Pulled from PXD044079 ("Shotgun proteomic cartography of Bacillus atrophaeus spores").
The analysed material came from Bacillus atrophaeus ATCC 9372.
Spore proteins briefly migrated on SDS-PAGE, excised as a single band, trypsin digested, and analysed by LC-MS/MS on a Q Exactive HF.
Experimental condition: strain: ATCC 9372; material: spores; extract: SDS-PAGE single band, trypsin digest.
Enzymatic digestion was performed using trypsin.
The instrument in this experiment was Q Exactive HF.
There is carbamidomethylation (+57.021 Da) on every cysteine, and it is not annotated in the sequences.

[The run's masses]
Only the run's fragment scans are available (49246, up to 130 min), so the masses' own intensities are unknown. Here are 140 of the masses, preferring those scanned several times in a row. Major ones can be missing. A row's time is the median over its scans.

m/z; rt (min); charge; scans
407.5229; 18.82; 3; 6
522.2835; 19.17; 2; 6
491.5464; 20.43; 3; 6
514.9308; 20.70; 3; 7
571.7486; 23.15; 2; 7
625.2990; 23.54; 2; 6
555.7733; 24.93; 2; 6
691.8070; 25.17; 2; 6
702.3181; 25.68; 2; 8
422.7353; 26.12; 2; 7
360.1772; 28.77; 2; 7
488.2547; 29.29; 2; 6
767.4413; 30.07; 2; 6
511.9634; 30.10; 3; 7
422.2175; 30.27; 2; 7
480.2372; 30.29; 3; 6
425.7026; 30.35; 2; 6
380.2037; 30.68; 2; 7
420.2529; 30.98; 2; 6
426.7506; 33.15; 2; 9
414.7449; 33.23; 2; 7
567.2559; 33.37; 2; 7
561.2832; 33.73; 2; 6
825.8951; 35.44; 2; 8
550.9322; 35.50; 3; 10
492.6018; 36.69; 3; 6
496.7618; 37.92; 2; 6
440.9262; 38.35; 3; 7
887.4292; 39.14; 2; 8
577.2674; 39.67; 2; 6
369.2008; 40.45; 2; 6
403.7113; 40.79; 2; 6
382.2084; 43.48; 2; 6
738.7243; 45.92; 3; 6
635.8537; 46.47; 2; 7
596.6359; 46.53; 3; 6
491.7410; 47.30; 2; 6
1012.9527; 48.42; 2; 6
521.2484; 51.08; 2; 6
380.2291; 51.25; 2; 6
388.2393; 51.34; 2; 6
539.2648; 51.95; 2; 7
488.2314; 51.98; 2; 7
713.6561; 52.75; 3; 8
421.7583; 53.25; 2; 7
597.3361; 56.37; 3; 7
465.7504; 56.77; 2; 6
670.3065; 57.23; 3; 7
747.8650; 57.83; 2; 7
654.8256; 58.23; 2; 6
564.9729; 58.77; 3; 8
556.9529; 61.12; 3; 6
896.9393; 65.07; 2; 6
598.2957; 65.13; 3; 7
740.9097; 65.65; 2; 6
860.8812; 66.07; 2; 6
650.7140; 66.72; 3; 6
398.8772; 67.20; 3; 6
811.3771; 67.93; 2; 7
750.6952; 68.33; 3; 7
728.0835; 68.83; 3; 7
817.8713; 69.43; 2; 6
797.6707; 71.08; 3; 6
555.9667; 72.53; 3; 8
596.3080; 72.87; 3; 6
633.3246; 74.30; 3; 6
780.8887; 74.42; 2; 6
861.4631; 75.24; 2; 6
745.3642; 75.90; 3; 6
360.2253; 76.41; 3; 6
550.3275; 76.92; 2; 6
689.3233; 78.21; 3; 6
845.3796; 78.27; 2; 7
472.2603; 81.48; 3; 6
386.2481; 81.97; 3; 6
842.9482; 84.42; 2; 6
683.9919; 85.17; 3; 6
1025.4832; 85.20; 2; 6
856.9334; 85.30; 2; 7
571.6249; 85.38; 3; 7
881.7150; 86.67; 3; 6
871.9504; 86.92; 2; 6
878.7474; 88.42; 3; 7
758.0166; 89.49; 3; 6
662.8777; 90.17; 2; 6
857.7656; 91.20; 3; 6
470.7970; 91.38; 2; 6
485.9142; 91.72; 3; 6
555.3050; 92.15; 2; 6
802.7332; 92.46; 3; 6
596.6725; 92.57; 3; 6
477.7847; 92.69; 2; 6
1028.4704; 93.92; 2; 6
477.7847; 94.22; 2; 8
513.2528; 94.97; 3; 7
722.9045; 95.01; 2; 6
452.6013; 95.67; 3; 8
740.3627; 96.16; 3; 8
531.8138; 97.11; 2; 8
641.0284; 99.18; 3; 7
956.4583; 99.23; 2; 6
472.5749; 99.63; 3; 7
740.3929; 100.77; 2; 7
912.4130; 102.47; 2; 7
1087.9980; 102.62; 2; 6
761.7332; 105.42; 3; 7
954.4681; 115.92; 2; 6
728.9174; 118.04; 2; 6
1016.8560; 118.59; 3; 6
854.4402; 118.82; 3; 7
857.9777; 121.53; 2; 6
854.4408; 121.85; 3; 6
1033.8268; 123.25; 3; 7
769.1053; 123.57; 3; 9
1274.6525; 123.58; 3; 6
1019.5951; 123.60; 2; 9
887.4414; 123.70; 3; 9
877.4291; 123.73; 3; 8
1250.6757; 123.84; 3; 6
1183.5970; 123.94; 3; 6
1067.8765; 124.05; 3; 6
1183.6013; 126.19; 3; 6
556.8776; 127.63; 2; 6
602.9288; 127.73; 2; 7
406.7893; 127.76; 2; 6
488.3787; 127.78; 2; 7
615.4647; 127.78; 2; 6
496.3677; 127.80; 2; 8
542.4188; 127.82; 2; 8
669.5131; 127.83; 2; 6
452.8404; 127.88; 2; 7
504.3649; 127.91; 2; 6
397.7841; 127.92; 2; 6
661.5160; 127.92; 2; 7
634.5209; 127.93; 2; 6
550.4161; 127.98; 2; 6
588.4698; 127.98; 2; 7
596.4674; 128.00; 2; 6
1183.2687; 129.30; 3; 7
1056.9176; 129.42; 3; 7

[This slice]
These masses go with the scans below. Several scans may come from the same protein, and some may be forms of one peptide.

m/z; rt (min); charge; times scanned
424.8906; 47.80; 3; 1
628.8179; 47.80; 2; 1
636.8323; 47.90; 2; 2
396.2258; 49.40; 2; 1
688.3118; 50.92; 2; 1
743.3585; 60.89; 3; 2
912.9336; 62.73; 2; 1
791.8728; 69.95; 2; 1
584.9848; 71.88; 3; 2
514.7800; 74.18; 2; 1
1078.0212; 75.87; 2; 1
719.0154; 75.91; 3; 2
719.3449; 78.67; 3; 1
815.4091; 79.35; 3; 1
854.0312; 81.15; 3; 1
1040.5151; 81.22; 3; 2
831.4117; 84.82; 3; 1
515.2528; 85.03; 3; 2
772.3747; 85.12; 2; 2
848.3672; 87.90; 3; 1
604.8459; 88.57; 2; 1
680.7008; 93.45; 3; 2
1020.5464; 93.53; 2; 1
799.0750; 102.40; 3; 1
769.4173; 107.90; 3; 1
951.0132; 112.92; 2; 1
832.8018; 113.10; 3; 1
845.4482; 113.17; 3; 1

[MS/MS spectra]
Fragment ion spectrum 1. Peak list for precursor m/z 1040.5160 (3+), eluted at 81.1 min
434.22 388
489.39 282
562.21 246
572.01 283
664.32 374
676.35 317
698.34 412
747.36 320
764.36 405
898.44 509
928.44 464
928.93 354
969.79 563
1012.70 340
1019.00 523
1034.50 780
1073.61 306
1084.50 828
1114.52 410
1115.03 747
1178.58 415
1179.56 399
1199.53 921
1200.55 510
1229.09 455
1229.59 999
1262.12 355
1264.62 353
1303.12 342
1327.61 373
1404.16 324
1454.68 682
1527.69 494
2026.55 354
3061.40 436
Assignments: y4 (434.22), y12^2+ (664.32), b13^2+ (676.35), y6 (698.34), y14^2+ (764.36), y8 (898.44), y17^2+ (928.44), y27^3+ (969.79), precursor-H2O^3+ (1034.50), y10 (1084.50), y21^2+ (1114.52), y21^2+ isotope (1115.03), y22^2+ (1178.58), y11 (1199.53), y23^2+ (1229.09), y23^2+ isotope (1229.59), b24^2+ (1262.12), b12 (1264.62), y12 (1327.61), y14 (1527.69)
Proposed peptides:
1. VLTDSFTKTDGVSIQAEKDGETVTYSAEK [0.90]
Protein: Dihydrolipoyl dehydrogenase (BATR1942_10335, A0ABN3ZAN1)

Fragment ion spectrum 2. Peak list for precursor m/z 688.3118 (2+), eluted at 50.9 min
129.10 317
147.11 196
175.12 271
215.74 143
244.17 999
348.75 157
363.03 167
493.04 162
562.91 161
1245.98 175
Assignments: y1-H2O (129.10), y1 (147.11), y2 (244.17)
Proposed peptides:
1. NNGEDNDM(+15.99)LIPK [0.60]
2. anything else [0.40]
Protein: Dihydrolipoyl dehydrogenase (BATR1942_10335, A0ABN3ZAN1), if the peptide is right

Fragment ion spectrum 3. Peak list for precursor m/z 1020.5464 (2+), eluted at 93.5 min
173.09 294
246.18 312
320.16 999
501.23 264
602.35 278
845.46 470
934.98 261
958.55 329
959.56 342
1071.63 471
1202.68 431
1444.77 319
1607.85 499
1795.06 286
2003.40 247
Assignments: b2 (173.09), y2 (246.18), b3 (320.16), y5 (602.35), y7 (845.46), y8 (958.55), y8 isotope (959.56), y9 (1071.63), y10 (1202.68), y12 (1444.77), y13 (1607.85)
Proposed peptides:
1. TAFIYNQMLIKDQEVVK [0.99]
Protein: YhbB (BATR1942_02055, A0ABM5LU77)

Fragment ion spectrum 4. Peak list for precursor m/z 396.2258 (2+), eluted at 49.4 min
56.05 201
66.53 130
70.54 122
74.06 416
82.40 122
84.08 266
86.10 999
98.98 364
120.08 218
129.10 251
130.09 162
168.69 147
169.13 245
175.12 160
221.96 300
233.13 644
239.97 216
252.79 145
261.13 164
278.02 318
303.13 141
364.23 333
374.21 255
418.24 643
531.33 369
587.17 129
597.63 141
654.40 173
Assignments: immonium L/I (86.10), y1 (175.12), a2 (233.13), b2 (261.13), precursor-CH4SO^2+ (364.23), b3 (374.21), y4 (418.24), y5 (531.33)
Proposed peptides:
1. M(+15.99)LISVGR [0.98]
Protein: Dihydrolipoyl dehydrogenase (BATR1942_10335, A0ABN3ZAN1)

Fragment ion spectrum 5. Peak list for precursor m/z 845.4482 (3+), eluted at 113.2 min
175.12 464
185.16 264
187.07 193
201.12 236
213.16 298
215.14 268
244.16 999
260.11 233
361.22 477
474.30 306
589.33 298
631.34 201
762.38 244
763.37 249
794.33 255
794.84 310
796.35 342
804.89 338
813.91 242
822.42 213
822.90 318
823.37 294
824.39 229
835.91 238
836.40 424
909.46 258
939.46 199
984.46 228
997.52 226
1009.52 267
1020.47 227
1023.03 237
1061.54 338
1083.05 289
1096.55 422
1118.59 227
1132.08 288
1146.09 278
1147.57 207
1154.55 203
Assignments: no ion series assigned
Proposed peptides: unknown

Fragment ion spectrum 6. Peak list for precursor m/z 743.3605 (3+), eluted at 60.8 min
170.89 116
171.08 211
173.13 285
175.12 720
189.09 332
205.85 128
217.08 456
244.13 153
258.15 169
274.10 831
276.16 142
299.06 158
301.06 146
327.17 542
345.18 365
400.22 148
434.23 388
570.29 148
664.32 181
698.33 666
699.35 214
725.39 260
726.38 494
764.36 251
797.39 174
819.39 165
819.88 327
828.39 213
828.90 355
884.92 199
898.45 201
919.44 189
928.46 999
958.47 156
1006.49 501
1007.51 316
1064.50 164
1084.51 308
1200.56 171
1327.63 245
Against scan 1, this peptide measures about 891.47 Da lighter. Shared peaks include scan 1's y4, y6, y8, y10, y12, y12^2+, y14^2+ and y17^2+.
Assignments: a2 (189.09), b2 (217.08), internal KD (244.13), y2-H2O (258.15), b3 (274.10), y2 (276.16), internal SIQA (400.22), y4 (434.23), y12^2+ (664.32), y6 (698.33), y14^2+ (764.36), y7 (797.39), y15-H2O^2+ (819.39), y15-NH3^2+ (819.88), y15^2+ (828.39), y15^2+ isotope (828.90), y16^2+ (884.92), y8 (898.45), y17-H2O^2+ (919.44), y17^2+ (928.46), y19^2+ (1006.49), y10 (1084.51), y12 (1327.63)
Proposed peptides:
1. TDGVSIQAEKDGETVTYSAEK [0.99]
Protein: Dihydrolipoyl dehydrogenase (BATR1942_10335, A0ABN3ZAN1)

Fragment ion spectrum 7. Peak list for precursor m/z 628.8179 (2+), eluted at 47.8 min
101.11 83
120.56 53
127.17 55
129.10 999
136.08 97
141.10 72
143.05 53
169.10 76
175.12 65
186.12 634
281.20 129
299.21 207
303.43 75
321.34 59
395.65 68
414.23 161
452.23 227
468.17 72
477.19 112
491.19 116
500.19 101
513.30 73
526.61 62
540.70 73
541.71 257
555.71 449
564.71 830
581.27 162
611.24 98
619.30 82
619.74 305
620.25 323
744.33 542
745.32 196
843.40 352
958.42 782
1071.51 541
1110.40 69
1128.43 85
Assignments: immonium K (101.11), immonium Y (136.08), b2-NH3 (169.10), y1 (175.12), b2 (186.12), b3-H2O (281.20), b3 (299.21), b4 (414.23), y4 (452.23), b5 (513.30), y5 (581.27), y6 (744.33), y7 (843.40), y8 (958.42), y9 (1071.51)
Proposed peptides:
1. GKIDVYEGYGR [0.99]
Protein: Dihydrolipoyl dehydrogenase (BATR1942_10335, A0ABN3ZAN1)

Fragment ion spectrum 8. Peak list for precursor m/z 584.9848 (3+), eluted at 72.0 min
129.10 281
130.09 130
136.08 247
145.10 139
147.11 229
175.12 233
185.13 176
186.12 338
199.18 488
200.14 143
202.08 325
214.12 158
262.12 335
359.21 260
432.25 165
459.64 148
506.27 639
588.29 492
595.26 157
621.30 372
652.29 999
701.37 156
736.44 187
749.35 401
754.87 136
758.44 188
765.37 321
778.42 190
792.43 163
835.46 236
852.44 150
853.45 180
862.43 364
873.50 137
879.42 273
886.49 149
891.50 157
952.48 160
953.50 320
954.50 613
Assignments: y1 (175.12), a2 (199.18), y3 (359.21), y4 (506.27), y5 (621.30), y6 (749.35), y13-H2O^2+ (754.87), b7 (792.43), y7 (862.43), b8-H2O (873.50), b8 (891.50)
Proposed peptides:
1. LIQAHQTVLQDFPSR [0.99]
Protein: DUF86 domain-containing protein (BATR1942_13975, A0ABM5M0P5)

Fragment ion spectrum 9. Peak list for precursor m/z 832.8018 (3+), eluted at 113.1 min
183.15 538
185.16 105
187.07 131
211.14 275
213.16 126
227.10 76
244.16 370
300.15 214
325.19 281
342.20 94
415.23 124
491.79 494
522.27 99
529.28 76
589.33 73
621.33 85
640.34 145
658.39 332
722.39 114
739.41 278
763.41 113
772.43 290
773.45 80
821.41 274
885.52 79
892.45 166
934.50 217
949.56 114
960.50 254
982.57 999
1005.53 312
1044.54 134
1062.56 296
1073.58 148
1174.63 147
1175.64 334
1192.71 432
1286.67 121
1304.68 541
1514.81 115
Assignments: internal PL-CO (183.15), b2 (187.07), internal PL (211.14), internal EP (227.10), y2 (244.16), b3 (300.15), internal PLN (325.19), internal PAFV (415.23), y9^2+ (491.79), internal PLNPAF (640.34), y6 (658.39), y7 (772.43), b8 (821.41), y8 (885.52), b9 (934.50), y9 (982.57), b10 (1005.53), b11-H2O (1044.54), b11 (1062.56), b12 (1175.64), y11 (1192.71), b13-H2O (1286.67), b13 (1304.68), b15 (1514.81)
Proposed peptides:
1. EGIIAAEHIAGLEPLPLNPAFVPK [0.99]
Protein: Dihydrolipoyl dehydrogenase (BATR1942_10335, A0ABN3ZAN1)

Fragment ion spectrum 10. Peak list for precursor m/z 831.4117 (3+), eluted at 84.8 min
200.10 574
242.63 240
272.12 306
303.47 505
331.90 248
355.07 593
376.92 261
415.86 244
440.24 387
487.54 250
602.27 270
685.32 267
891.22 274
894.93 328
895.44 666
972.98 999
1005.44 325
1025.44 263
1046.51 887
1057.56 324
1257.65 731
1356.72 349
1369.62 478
Assignments: internal AQ (200.10), b3 (272.12), y3 (440.24), b7-H2O (685.32), y15^2+ (894.93), y15^2+ isotope (895.44), y17^2+ (972.98), y18^2+ (1046.51), y8 (1057.56), y10 (1257.65), y11 (1356.72)
Proposed peptides:
1. EAAQFGVETSDVSLNFEKVQHR picked at isotope +1 [0.90]
Protein: Dihydrolipoyl dehydrogenase (BATR1942_10335, A0ABN3ZAN1)

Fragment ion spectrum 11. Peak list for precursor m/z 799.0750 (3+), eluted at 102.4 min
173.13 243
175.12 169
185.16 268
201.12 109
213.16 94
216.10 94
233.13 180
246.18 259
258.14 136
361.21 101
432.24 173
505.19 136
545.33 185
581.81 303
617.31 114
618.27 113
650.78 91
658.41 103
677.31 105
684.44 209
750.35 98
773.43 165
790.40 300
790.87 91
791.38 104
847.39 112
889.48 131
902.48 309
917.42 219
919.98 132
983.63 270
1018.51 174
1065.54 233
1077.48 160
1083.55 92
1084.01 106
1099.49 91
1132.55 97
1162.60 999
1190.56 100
Assignments: a2 (185.16), b2 (213.16), internal NT (216.10), y2 (246.18), y3 (361.21), y4 (432.24), internal PYED (505.19), y5 (545.33), y10^2+ (581.81), b11^2+ (617.31), internal PYEDI (618.27), y6 (658.41), y7 (773.43), b7 (790.40), b8 (889.48), y8 (902.48), b16-NH3^2+ (917.42), b9 (1018.51), y9 (1065.54), b10 (1132.55), y10 (1162.60)
Proposed peptides:
1. VLKDYNGVENTPYEDIIADVK [0.99]
Protein: Assembly factor BSco of the Cu(A) site of cytochrome c oxidase (BATR1942_08725, A0ABM5LXT4)
Looks chimeric with: TVGLFEENMSVLTEEDQKDGR, charge 3, m/z 799.71; its peaks: y1 (175.12), b2 (201.12), b3 (258.14), y7 (847.39), y9 (1077.48), y10 (1190.56)

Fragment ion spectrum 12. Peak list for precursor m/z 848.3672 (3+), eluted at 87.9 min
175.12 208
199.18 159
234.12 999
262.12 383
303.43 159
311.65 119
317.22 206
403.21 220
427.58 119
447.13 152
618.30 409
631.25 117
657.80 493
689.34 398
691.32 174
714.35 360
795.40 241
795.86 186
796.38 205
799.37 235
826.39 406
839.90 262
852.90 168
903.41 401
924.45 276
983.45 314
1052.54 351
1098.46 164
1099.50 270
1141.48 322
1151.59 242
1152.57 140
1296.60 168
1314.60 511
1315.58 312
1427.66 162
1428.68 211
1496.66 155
Assignments: y1 (175.12), a2 (234.12), b2 (262.12), y3 (403.21), y6 (618.30), y12^2+ (657.80), y7 (689.34), y13^2+ (714.35), y8 (826.39), y15^2+ (852.90), y16^2+ (903.41), y17^2+ (983.45), y10 (1099.50), y20^2+ (1141.48), y12-H2O (1296.60), y12 (1314.60), y13 (1427.66), y13 isotope (1428.68)
Proposed peptides:
1. NFSDNCTNYISQCLHAGSAPMR [0.99]
Protein: YhbB (BATR1942_02055, A0ABM5LU77)

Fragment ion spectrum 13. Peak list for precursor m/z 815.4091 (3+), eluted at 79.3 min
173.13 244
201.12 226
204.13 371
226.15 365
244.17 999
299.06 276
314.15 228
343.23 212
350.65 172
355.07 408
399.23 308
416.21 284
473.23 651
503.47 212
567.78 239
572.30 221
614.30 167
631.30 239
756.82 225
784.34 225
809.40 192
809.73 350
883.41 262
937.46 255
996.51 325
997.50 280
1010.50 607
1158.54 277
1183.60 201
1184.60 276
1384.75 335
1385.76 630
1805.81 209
Assignments: y2 (204.13), b2 (226.15), y4 (416.21), y5 (473.23), y6 (572.30), b7 (784.34), precursor-H2O^3+ (809.40), precursor-NH3^3+ (809.73), b8 (883.41), b9 (996.51), y11 (1183.60), y11 isotope (1184.60)
Proposed peptides:
1. KPEGEDQVIHQTSFYLVGPDGK [0.90]
Protein: Assembly factor BSco of the Cu(A) site of cytochrome c oxidase (BATR1942_08725, A0ABM5LXT4)

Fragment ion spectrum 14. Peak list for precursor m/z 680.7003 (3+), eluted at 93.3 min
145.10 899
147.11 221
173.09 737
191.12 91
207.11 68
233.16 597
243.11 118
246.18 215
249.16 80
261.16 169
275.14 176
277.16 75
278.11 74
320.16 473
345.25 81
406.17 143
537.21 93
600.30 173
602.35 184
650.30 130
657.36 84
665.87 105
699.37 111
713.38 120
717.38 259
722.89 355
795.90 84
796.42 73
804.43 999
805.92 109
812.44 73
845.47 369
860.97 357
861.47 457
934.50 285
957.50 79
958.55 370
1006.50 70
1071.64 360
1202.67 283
The same neutral mass as scan 3, in a different charge state and at about the same time. Shared peaks include scan 3's b2, b3, y2, y5, y7, y8, y9 and y10.
Assignments: a2 (145.10), y1 (147.11), b2 (173.09), internal FI-CO (233.16), internal NQ (243.11), y2 (246.18), internal IY-CO (249.16), internal FI (261.16), internal IY (277.16), internal YN (278.11), b3 (320.16), y3 (345.25), internal YNQ (406.17), internal YNQM (537.21), y5 (602.35), y11-NH3^2+ (657.36), y11^2+ (665.87), y6-H2O (699.37), y6 (717.38), y12^2+ (722.89), y13-NH3^2+ (795.90), y13^2+ (804.43), y7 (845.47), y14^2+ (860.97), y14^2+ isotope (861.47), y15^2+ (934.50), y8 (958.55), y9 (1071.64), y10 (1202.67)
Proposed peptides:
1. TAFIYNQMLIKDQEVVK [0.99]
Protein: YhbB (BATR1942_02055, A0ABM5LU77)

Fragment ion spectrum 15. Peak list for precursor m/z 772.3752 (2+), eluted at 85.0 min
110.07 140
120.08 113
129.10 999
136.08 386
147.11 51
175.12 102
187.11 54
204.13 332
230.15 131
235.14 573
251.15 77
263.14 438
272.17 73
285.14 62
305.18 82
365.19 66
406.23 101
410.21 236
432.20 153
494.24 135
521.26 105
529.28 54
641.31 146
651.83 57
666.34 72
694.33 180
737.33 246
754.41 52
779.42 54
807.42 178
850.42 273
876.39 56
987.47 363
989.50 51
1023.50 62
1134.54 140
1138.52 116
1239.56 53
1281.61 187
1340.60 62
Assignments: immonium H (110.07), immonium F (120.08), immonium Y (136.08), y2-NH3 (187.11), y2 (204.13), internal TK (230.15), a2 (235.14), internal HI (251.15), b2 (263.14), internal FH (285.14), y3 (305.18), y4 (406.23), b3 (410.21), internal FFH (432.20), y9^2+ (494.24), y5 (521.26), y11^2+ (641.31), a5 (666.34), b5 (694.33), y7 (737.33), a6 (779.42), b6 (807.42), y8 (850.42), y9 (987.47), b8 (1023.50), y10 (1134.54), b9 (1138.52), b10 (1239.56), y11 (1281.61), b11 (1340.60)
Proposed peptides:
1. YVFFHITDDTTKG [0.99]
Protein: YhbB (BATR1942_02055, A0ABM5LU77)

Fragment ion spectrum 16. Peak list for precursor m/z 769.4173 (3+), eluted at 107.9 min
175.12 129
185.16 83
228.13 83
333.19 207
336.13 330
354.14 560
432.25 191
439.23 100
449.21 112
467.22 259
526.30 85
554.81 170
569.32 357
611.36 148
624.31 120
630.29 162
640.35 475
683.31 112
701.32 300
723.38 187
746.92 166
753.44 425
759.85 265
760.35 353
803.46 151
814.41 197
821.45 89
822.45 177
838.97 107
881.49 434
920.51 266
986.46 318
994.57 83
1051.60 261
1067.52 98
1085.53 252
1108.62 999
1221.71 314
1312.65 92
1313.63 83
Assignments: y1 (175.12), internal IGG (228.13), y3 (333.19), b3-H2O (336.13), b3 (354.14), y4 (432.25), b4-H2O (449.21), b4 (467.22), y10^2+ (526.30), y11^2+ (554.81), y5 (569.32), y12^2+ (611.36), b5 (630.29), y6 (640.35), b6-H2O (683.31), b6 (701.32), y15^2+ (746.92), y7 (753.44), y16^2+ (803.46), b7 (814.41), y17^2+ (838.97), y8 (881.49), y18^2+ (920.51), b9 (986.46), y9 (994.57), y10 (1051.60), b10-H2O (1067.52), b10 (1085.53), y11 (1108.62), y12 (1221.71), b13 (1312.65)
Proposed peptides:
1. ESHIYAIGDVIGGLQLAHVASR [0.99]
Protein: Dihydrolipoyl dehydrogenase (BATR1942_10335, A0ABN3ZAN1)

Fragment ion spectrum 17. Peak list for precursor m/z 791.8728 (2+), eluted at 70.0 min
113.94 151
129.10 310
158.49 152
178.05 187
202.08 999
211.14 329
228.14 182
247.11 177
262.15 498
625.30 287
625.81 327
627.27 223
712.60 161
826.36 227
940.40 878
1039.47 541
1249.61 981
Assignments: b2 (202.08), internal PL (211.14), y2 (262.15), y11^2+ (625.30), y5 (627.27), y7 (826.36), y8 (940.40), y9 (1039.47), y11 (1249.61)
Proposed peptides:
1. SNMPLVNAQSYDSR picked at isotope +1 [0.99]
Protein: YhbB (BATR1942_02055, A0ABM5LU77)

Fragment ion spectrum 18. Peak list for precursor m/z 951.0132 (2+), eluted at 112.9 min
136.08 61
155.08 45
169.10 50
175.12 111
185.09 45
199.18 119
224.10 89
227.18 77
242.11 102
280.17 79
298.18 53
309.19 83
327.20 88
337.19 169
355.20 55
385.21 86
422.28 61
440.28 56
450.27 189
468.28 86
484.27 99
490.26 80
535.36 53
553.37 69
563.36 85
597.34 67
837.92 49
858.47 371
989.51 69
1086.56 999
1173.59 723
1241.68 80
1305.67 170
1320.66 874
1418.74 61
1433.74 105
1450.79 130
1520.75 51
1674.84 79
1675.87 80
Assignments: internal GP (155.08), y1 (175.12), internal PS (185.09), a2 (199.18), internal GPS-H2O (224.10), b2 (227.18), internal GPS (242.11), internal PSI-H2O (280.17), internal PSI (298.18), internal LGPS (355.20), a5 (440.28), b5-H2O (450.27), b5 (468.28), y4 (490.26), b6-H2O (563.36), y16^2+ (837.92), y8 (858.47), y9 (989.51), y10 (1086.56), y11 (1173.59), y12 (1320.66), y13 (1433.74), y16 (1674.84)
Proposed peptides:
1. ILGPSIFSPMPGTISVER [0.99]
Protein: Dihydrolipoyl dehydrogenase (BATR1942_10335, A0ABN3ZAN1)

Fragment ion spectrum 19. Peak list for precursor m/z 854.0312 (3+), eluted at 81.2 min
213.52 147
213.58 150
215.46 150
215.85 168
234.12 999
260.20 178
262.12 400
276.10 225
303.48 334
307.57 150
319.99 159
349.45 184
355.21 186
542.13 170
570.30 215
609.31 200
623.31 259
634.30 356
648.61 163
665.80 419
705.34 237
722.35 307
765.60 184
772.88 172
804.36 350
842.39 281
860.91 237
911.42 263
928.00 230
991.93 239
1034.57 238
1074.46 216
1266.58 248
Assignments: a2 (234.12), b2 (262.12), y3-CH4SO (355.21), y6-CH4SO (570.30), y6 (634.30), y12^2+ (665.80), y7 (705.34), y13^2+ (722.35), y8 (842.39), y15^2+ (860.91), y16^2+ (911.42), b17^2+ (991.93)
Proposed peptides:
1. NFSDNCTNYISQCLHAGSAPM(+15.99)R picked at isotope +1 [0.80]
2. NFSDN(+0.98)CTNYISQCLHAGSAPM(+15.99)R [0.05]
3. anything else [0.15]
Protein: YhbB (BATR1942_02055, A0ABM5LU77)

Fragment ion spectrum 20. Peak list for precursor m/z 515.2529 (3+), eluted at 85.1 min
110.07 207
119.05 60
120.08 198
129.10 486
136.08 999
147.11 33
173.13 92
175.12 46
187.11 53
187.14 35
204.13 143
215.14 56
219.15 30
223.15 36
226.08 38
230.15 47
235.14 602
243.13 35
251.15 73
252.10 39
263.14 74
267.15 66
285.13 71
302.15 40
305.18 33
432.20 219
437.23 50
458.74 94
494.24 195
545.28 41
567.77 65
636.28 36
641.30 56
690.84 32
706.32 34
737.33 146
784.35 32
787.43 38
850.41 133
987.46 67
The same neutral mass as scan 15, at another charge and at about the same time. The peaks in common include scan 15's b2, y2, y3, y7, y8, y9, y9^2+ and y11^2+.
Assignments: immonium H (110.07), immonium F (120.08), immonium Y (136.08), y2-NH3 (187.11), internal IT-CO (187.14), y2 (204.13), internal IT (215.14), internal HI-CO (223.15), internal TK (230.15), a2 (235.14), internal HI (251.15), b2 (263.14), internal FH (285.13), y3 (305.18), internal FFH (432.20), y9^2+ (494.24), internal FFHI (545.28), y10^2+ (567.77), y6 (636.28), y11^2+ (641.30), y12^2+ (690.84), y7 (737.33), y8 (850.41), y9 (987.46)
Proposed peptides:
1. YVFFHITDDTTKG [0.99]
Protein: YhbB (BATR1942_02055, A0ABM5LU77)

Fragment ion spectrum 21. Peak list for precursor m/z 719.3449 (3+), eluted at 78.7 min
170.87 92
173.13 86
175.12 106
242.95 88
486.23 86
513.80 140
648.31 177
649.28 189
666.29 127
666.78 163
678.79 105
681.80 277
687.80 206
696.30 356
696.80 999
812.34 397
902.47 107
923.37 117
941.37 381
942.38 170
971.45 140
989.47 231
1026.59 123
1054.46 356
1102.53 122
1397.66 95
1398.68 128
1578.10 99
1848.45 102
Assignments: y1 (175.12), b10-H2O^2+ (486.23), y5 (649.28), y6 (812.34), y7-H2O (923.37), y7 (941.37), b10-H2O (971.45), b10 (989.47), y8 (1054.46), b11 (1102.53)
Proposed peptides:
1. KPAGFSEGQSIIEYTN(+0.98)EER [0.85]
2. anything else [0.15]
Protein: YhbB (BATR1942_02055, A0ABM5LU77)

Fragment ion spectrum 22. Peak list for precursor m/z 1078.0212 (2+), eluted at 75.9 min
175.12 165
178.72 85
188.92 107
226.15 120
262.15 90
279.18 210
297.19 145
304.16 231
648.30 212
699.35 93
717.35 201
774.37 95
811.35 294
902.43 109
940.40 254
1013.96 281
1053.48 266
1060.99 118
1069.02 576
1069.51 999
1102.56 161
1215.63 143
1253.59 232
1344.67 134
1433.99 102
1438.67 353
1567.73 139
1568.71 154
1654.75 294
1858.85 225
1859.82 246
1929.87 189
Against scan 21, the neutral mass is about 0.99 Da lighter. The peaks in common include that scan's y1. Moved by the same mass: scan 21's y5 to 648.30, y6 to 811.35, y7 to 940.40, y8 to 1053.48.
Assignments: y1 (175.12), b2 (226.15), b3-H2O (279.18), b3 (297.19), y2 (304.16), y5 (648.30), b7-H2O (699.35), b7 (717.35), b8 (774.37), y6 (811.35), b9 (902.43), y7 (940.40), y18^2+ (1013.96), y8 (1053.48), precursor-H2O^2+ (1069.02), precursor-NH3^2+ (1069.51), b11 (1102.56), b12 (1215.63), y10 (1253.59), b13 (1344.67), y12 (1438.67), y13 (1567.73), y14 (1654.75), y16 (1858.85), y17 (1929.87)
Proposed peptides:
1. KPAGFSEGQSIIEYTNEER [0.99]
Protein: YhbB (BATR1942_02055, A0ABM5LU77)

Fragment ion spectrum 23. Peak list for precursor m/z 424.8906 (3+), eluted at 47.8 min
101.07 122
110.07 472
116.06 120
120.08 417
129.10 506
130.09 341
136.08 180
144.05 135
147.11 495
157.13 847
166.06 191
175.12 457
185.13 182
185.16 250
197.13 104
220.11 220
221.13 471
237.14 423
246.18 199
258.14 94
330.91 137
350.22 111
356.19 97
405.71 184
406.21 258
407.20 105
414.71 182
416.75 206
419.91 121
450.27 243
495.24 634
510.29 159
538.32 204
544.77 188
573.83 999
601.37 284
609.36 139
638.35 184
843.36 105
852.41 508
Assignments: immonium H (110.07), immonium F (120.08), y1-H2O (129.10), y1-NH3 (130.09), y1 (147.11), a2 (157.13), b2 (185.13), y3^2+ (197.13), internal VH (237.14), y2 (246.18), internal LVH (350.22), y4 (450.27), y9^2+ (495.24), y10^2+ (544.77), y8 (852.41)
Proposed peptides:
1. ALVHGETDGFVK [0.99]
Protein: Dihydrolipoyl dehydrogenase (BATR1942_10335, A0ABN3ZAN1)

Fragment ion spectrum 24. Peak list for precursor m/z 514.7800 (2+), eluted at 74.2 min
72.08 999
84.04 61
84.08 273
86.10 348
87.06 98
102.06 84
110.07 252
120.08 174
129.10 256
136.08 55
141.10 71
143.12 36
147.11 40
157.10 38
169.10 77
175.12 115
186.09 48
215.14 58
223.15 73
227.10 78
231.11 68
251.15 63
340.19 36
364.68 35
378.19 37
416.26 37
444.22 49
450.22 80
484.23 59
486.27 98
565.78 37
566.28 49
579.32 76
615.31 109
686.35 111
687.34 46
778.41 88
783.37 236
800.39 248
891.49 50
Assignments: immonium V (72.08), immonium E-H2O (84.04), immonium L/I (86.10), immonium E (102.06), immonium H (110.07), immonium F (120.08), y1 (175.12), a2 (223.15), b2 (251.15), b6^2+ (378.19), y6 (778.41), y7 (891.49)
Proposed peptides:
1. HLDFLEVR [0.95]
Protein: Pullulanase (BATR1942_12770, A0ABM5M058)

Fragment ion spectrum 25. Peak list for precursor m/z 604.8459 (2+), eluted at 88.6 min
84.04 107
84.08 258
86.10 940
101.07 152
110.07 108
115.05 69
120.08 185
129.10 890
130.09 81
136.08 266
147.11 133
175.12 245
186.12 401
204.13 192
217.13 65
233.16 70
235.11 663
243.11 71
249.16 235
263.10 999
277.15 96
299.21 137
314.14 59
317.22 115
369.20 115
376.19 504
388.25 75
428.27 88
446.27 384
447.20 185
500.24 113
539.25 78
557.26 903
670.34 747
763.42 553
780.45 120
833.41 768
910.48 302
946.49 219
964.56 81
Assignments: immonium K-NH3 (84.08), immonium L/I (86.10), immonium F (120.08), y1-H2O (129.10), y1-NH3 (130.09), y1 (147.11), y2-H2O (186.12), y2 (204.13), b3 (299.21), y3 (317.22), y4 (388.25), b4-H2O (428.27), b4 (446.27), internal PFMA (447.20), y7 (763.42), y8 (910.48)
Proposed peptides:
1. IGKFPFMAIGK [0.99]
Protein: Dihydrolipoyl dehydrogenase (BATR1942_10335, A0ABN3ZAN1)
Looks chimeric with: DFLYIGMGHR, charge 2, m/z 604.80; its peaks: y1 (175.12), b2 (263.10), y3 (369.20), b3 (376.19), y4 (500.24), b4 (539.25), y5 (557.26), y6 (670.34), y7 (833.41), y8 (946.49)

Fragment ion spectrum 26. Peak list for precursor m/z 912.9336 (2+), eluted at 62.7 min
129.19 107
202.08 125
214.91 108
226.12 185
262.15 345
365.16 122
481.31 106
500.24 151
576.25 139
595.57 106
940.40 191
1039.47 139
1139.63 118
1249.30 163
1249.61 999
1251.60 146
Assignments: internal SN (202.08), b2-H2O (226.12), y2 (262.15), b9^2+ (500.24), b5 (576.25), y8 (940.40), y9 (1039.47), y11 (1249.61)
Proposed peptides:
1. DKSNMPLVNAQSYDSR [0.90]
Protein: YhbB (BATR1942_02055, A0ABM5LU77)

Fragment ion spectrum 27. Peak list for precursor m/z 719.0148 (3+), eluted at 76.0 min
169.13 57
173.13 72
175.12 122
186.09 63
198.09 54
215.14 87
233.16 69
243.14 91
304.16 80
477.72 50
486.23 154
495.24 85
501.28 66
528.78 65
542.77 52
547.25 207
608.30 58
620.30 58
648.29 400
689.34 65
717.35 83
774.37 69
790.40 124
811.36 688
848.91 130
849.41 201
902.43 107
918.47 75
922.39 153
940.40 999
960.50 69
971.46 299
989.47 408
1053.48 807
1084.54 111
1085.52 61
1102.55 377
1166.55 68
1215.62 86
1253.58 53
Same neutral mass as scan 22, in a different charge state and at about the same time. Shared peaks include that scan's b11, b12, y1, y2, y5, y6, y7 and y8.
Assignments: y1 (175.12), internal GQ (186.09), internal IE-CO (215.14), internal IE (243.14), y2 (304.16), b10-H2O^2+ (486.23), b10^2+ (495.24), b5 (501.28), b11-H2O^2+ (542.77), y4 (547.25), y5 (648.29), b7 (717.35), y6 (811.36), b9 (902.43), y7-H2O (922.39), y7 (940.40), b10-H2O (971.46), b10 (989.47), y8 (1053.48), b11-H2O (1084.54), b11-NH3 (1085.52), b11 (1102.55), y9 (1166.55), b12 (1215.62)
Proposed peptides:
1. KPAGFSEGQSIIEYTNEER [0.99]
Protein: YhbB (BATR1942_02055, A0ABM5LU77)

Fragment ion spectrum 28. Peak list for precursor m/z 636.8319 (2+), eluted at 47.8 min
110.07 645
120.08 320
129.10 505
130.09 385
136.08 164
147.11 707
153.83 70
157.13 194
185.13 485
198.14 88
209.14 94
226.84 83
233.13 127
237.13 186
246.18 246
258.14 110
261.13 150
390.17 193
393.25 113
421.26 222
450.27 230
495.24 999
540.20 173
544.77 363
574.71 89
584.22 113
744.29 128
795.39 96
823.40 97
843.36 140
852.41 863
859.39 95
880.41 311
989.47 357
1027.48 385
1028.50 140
The same neutral mass as scan 23, in a different charge state and at about the same time. Shared peaks include that scan's b2, y1, y2, y4, y8, y9^2+ and y10^2+.
Assignments: immonium H (110.07), immonium F (120.08), y1-H2O (129.10), y1-NH3 (130.09), y1 (147.11), a2 (157.13), b2 (185.13), internal VH-CO (209.14), internal VH (237.13), y2 (246.18), y3 (393.25), b4 (421.26), y4 (450.27), y9^2+ (495.24), y10^2+ (544.77), y7 (795.39), b8 (823.40), y8 (852.41), b9 (880.41), y9 (989.47), b10 (1027.48)
Proposed peptides:
1. ALVHGETDGFVK [0.99]
Protein: Dihydrolipoyl dehydrogenase (BATR1942_10335, A0ABN3ZAN1)

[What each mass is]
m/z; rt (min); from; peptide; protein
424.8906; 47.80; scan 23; ALVHGETDGFVK; Dihydrolipoyl dehydrogenase (A0ABN3ZAN1)
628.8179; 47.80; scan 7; GKIDVYEGYGR; Dihydrolipoyl dehydrogenase (A0ABN3ZAN1)
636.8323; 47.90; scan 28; ALVHGETDGFVK; Dihydrolipoyl dehydrogenase (A0ABN3ZAN1)
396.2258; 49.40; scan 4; M(+15.99)LISVGR; Dihydrolipoyl dehydrogenase (A0ABN3ZAN1)
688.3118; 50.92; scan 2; NNGEDNDM(+15.99)LIPK (uncertain); Dihydrolipoyl dehydrogenase (A0ABN3ZAN1), if the peptide is right
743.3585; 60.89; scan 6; TDGVSIQAEKDGETVTYSAEK; Dihydrolipoyl dehydrogenase (A0ABN3ZAN1)
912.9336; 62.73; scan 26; DKSNMPLVNAQSYDSR; YhbB (A0ABM5LU77)
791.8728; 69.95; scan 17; SNMPLVNAQSYDSR picked at isotope +1; YhbB (A0ABM5LU77)
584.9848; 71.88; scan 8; LIQAHQTVLQDFPSR; DUF86 domain-containing protein (A0ABM5M0P5)
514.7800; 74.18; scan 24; HLDFLEVR; Pullulanase (A0ABM5M058)
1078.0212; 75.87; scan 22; KPAGFSEGQSIIEYTNEER; YhbB (A0ABM5LU77)
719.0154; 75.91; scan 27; KPAGFSEGQSIIEYTNEER; YhbB (A0ABM5LU77)
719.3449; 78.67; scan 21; KPAGFSEGQSIIEYTN(+0.98)EER; YhbB (A0ABM5LU77)
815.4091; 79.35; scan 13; KPEGEDQVIHQTSFYLVGPDGK; Assembly factor BSco of the Cu(A) site of cytochrome c oxidase (A0ABM5LXT4)
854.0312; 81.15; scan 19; NFSDNCTNYISQCLHAGSAPM(+15.99)R picked at isotope +1 (uncertain); YhbB (A0ABM5LU77)
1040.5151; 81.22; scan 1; VLTDSFTKTDGVSIQAEKDGETVTYSAEK; Dihydrolipoyl dehydrogenase (A0ABN3ZAN1)
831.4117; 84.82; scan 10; EAAQFGVETSDVSLNFEKVQHR picked at isotope +1; Dihydrolipoyl dehydrogenase (A0ABN3ZAN1)
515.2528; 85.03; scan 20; YVFFHITDDTTKG; YhbB (A0ABM5LU77)
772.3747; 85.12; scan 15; YVFFHITDDTTKG; YhbB (A0ABM5LU77)
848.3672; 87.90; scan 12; NFSDNCTNYISQCLHAGSAPMR; YhbB (A0ABM5LU77)
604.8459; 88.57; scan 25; IGKFPFMAIGK; Dihydrolipoyl dehydrogenase (A0ABN3ZAN1)
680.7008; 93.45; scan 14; TAFIYNQMLIKDQEVVK; YhbB (A0ABM5LU77)
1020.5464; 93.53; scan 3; TAFIYNQMLIKDQEVVK; YhbB (A0ABM5LU77)
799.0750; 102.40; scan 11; VLKDYNGVENTPYEDIIADVK; Assembly factor BSco of the Cu(A) site of cytochrome c oxidase (A0ABM5LXT4)
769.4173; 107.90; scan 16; ESHIYAIGDVIGGLQLAHVASR; Dihydrolipoyl dehydrogenase (A0ABN3ZAN1)
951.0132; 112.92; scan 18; ILGPSIFSPMPGTISVER; Dihydrolipoyl dehydrogenase (A0ABN3ZAN1)
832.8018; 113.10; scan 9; EGIIAAEHIAGLEPLPLNPAFVPK; Dihydrolipoyl dehydrogenase (A0ABN3ZAN1)
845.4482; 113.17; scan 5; unknown; -

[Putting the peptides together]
- Scans 1, 4, 6, 7, 9, 10, 16, 18, 23, 25 and 28: 10 peptides of Dihydrolipoyl dehydrogenase (BATR1942_10335, A0ABN3ZAN1). These scans cover residues 65-86, 105-133, 245-280, 311-356 and 383-405 of its 473 residues. Scan 2 may belong here too.
- Scans 3, 12, 14, 15, 17, 19, 20, 21, 22, 26 and 27: 6 peptides of YhbB (BATR1942_02055, A0ABM5LU77). These scans cover residues 114-149, 180-201, 275-290 and 308-320 of its 320 residues.
- Scans 11 and 13: 2 peptides of Assembly factor BSco of the Cu(A) site of cytochrome c oxidase (BATR1942_08725, A0ABM5LXT4). These scans cover residues 145-187 of its 193 residues.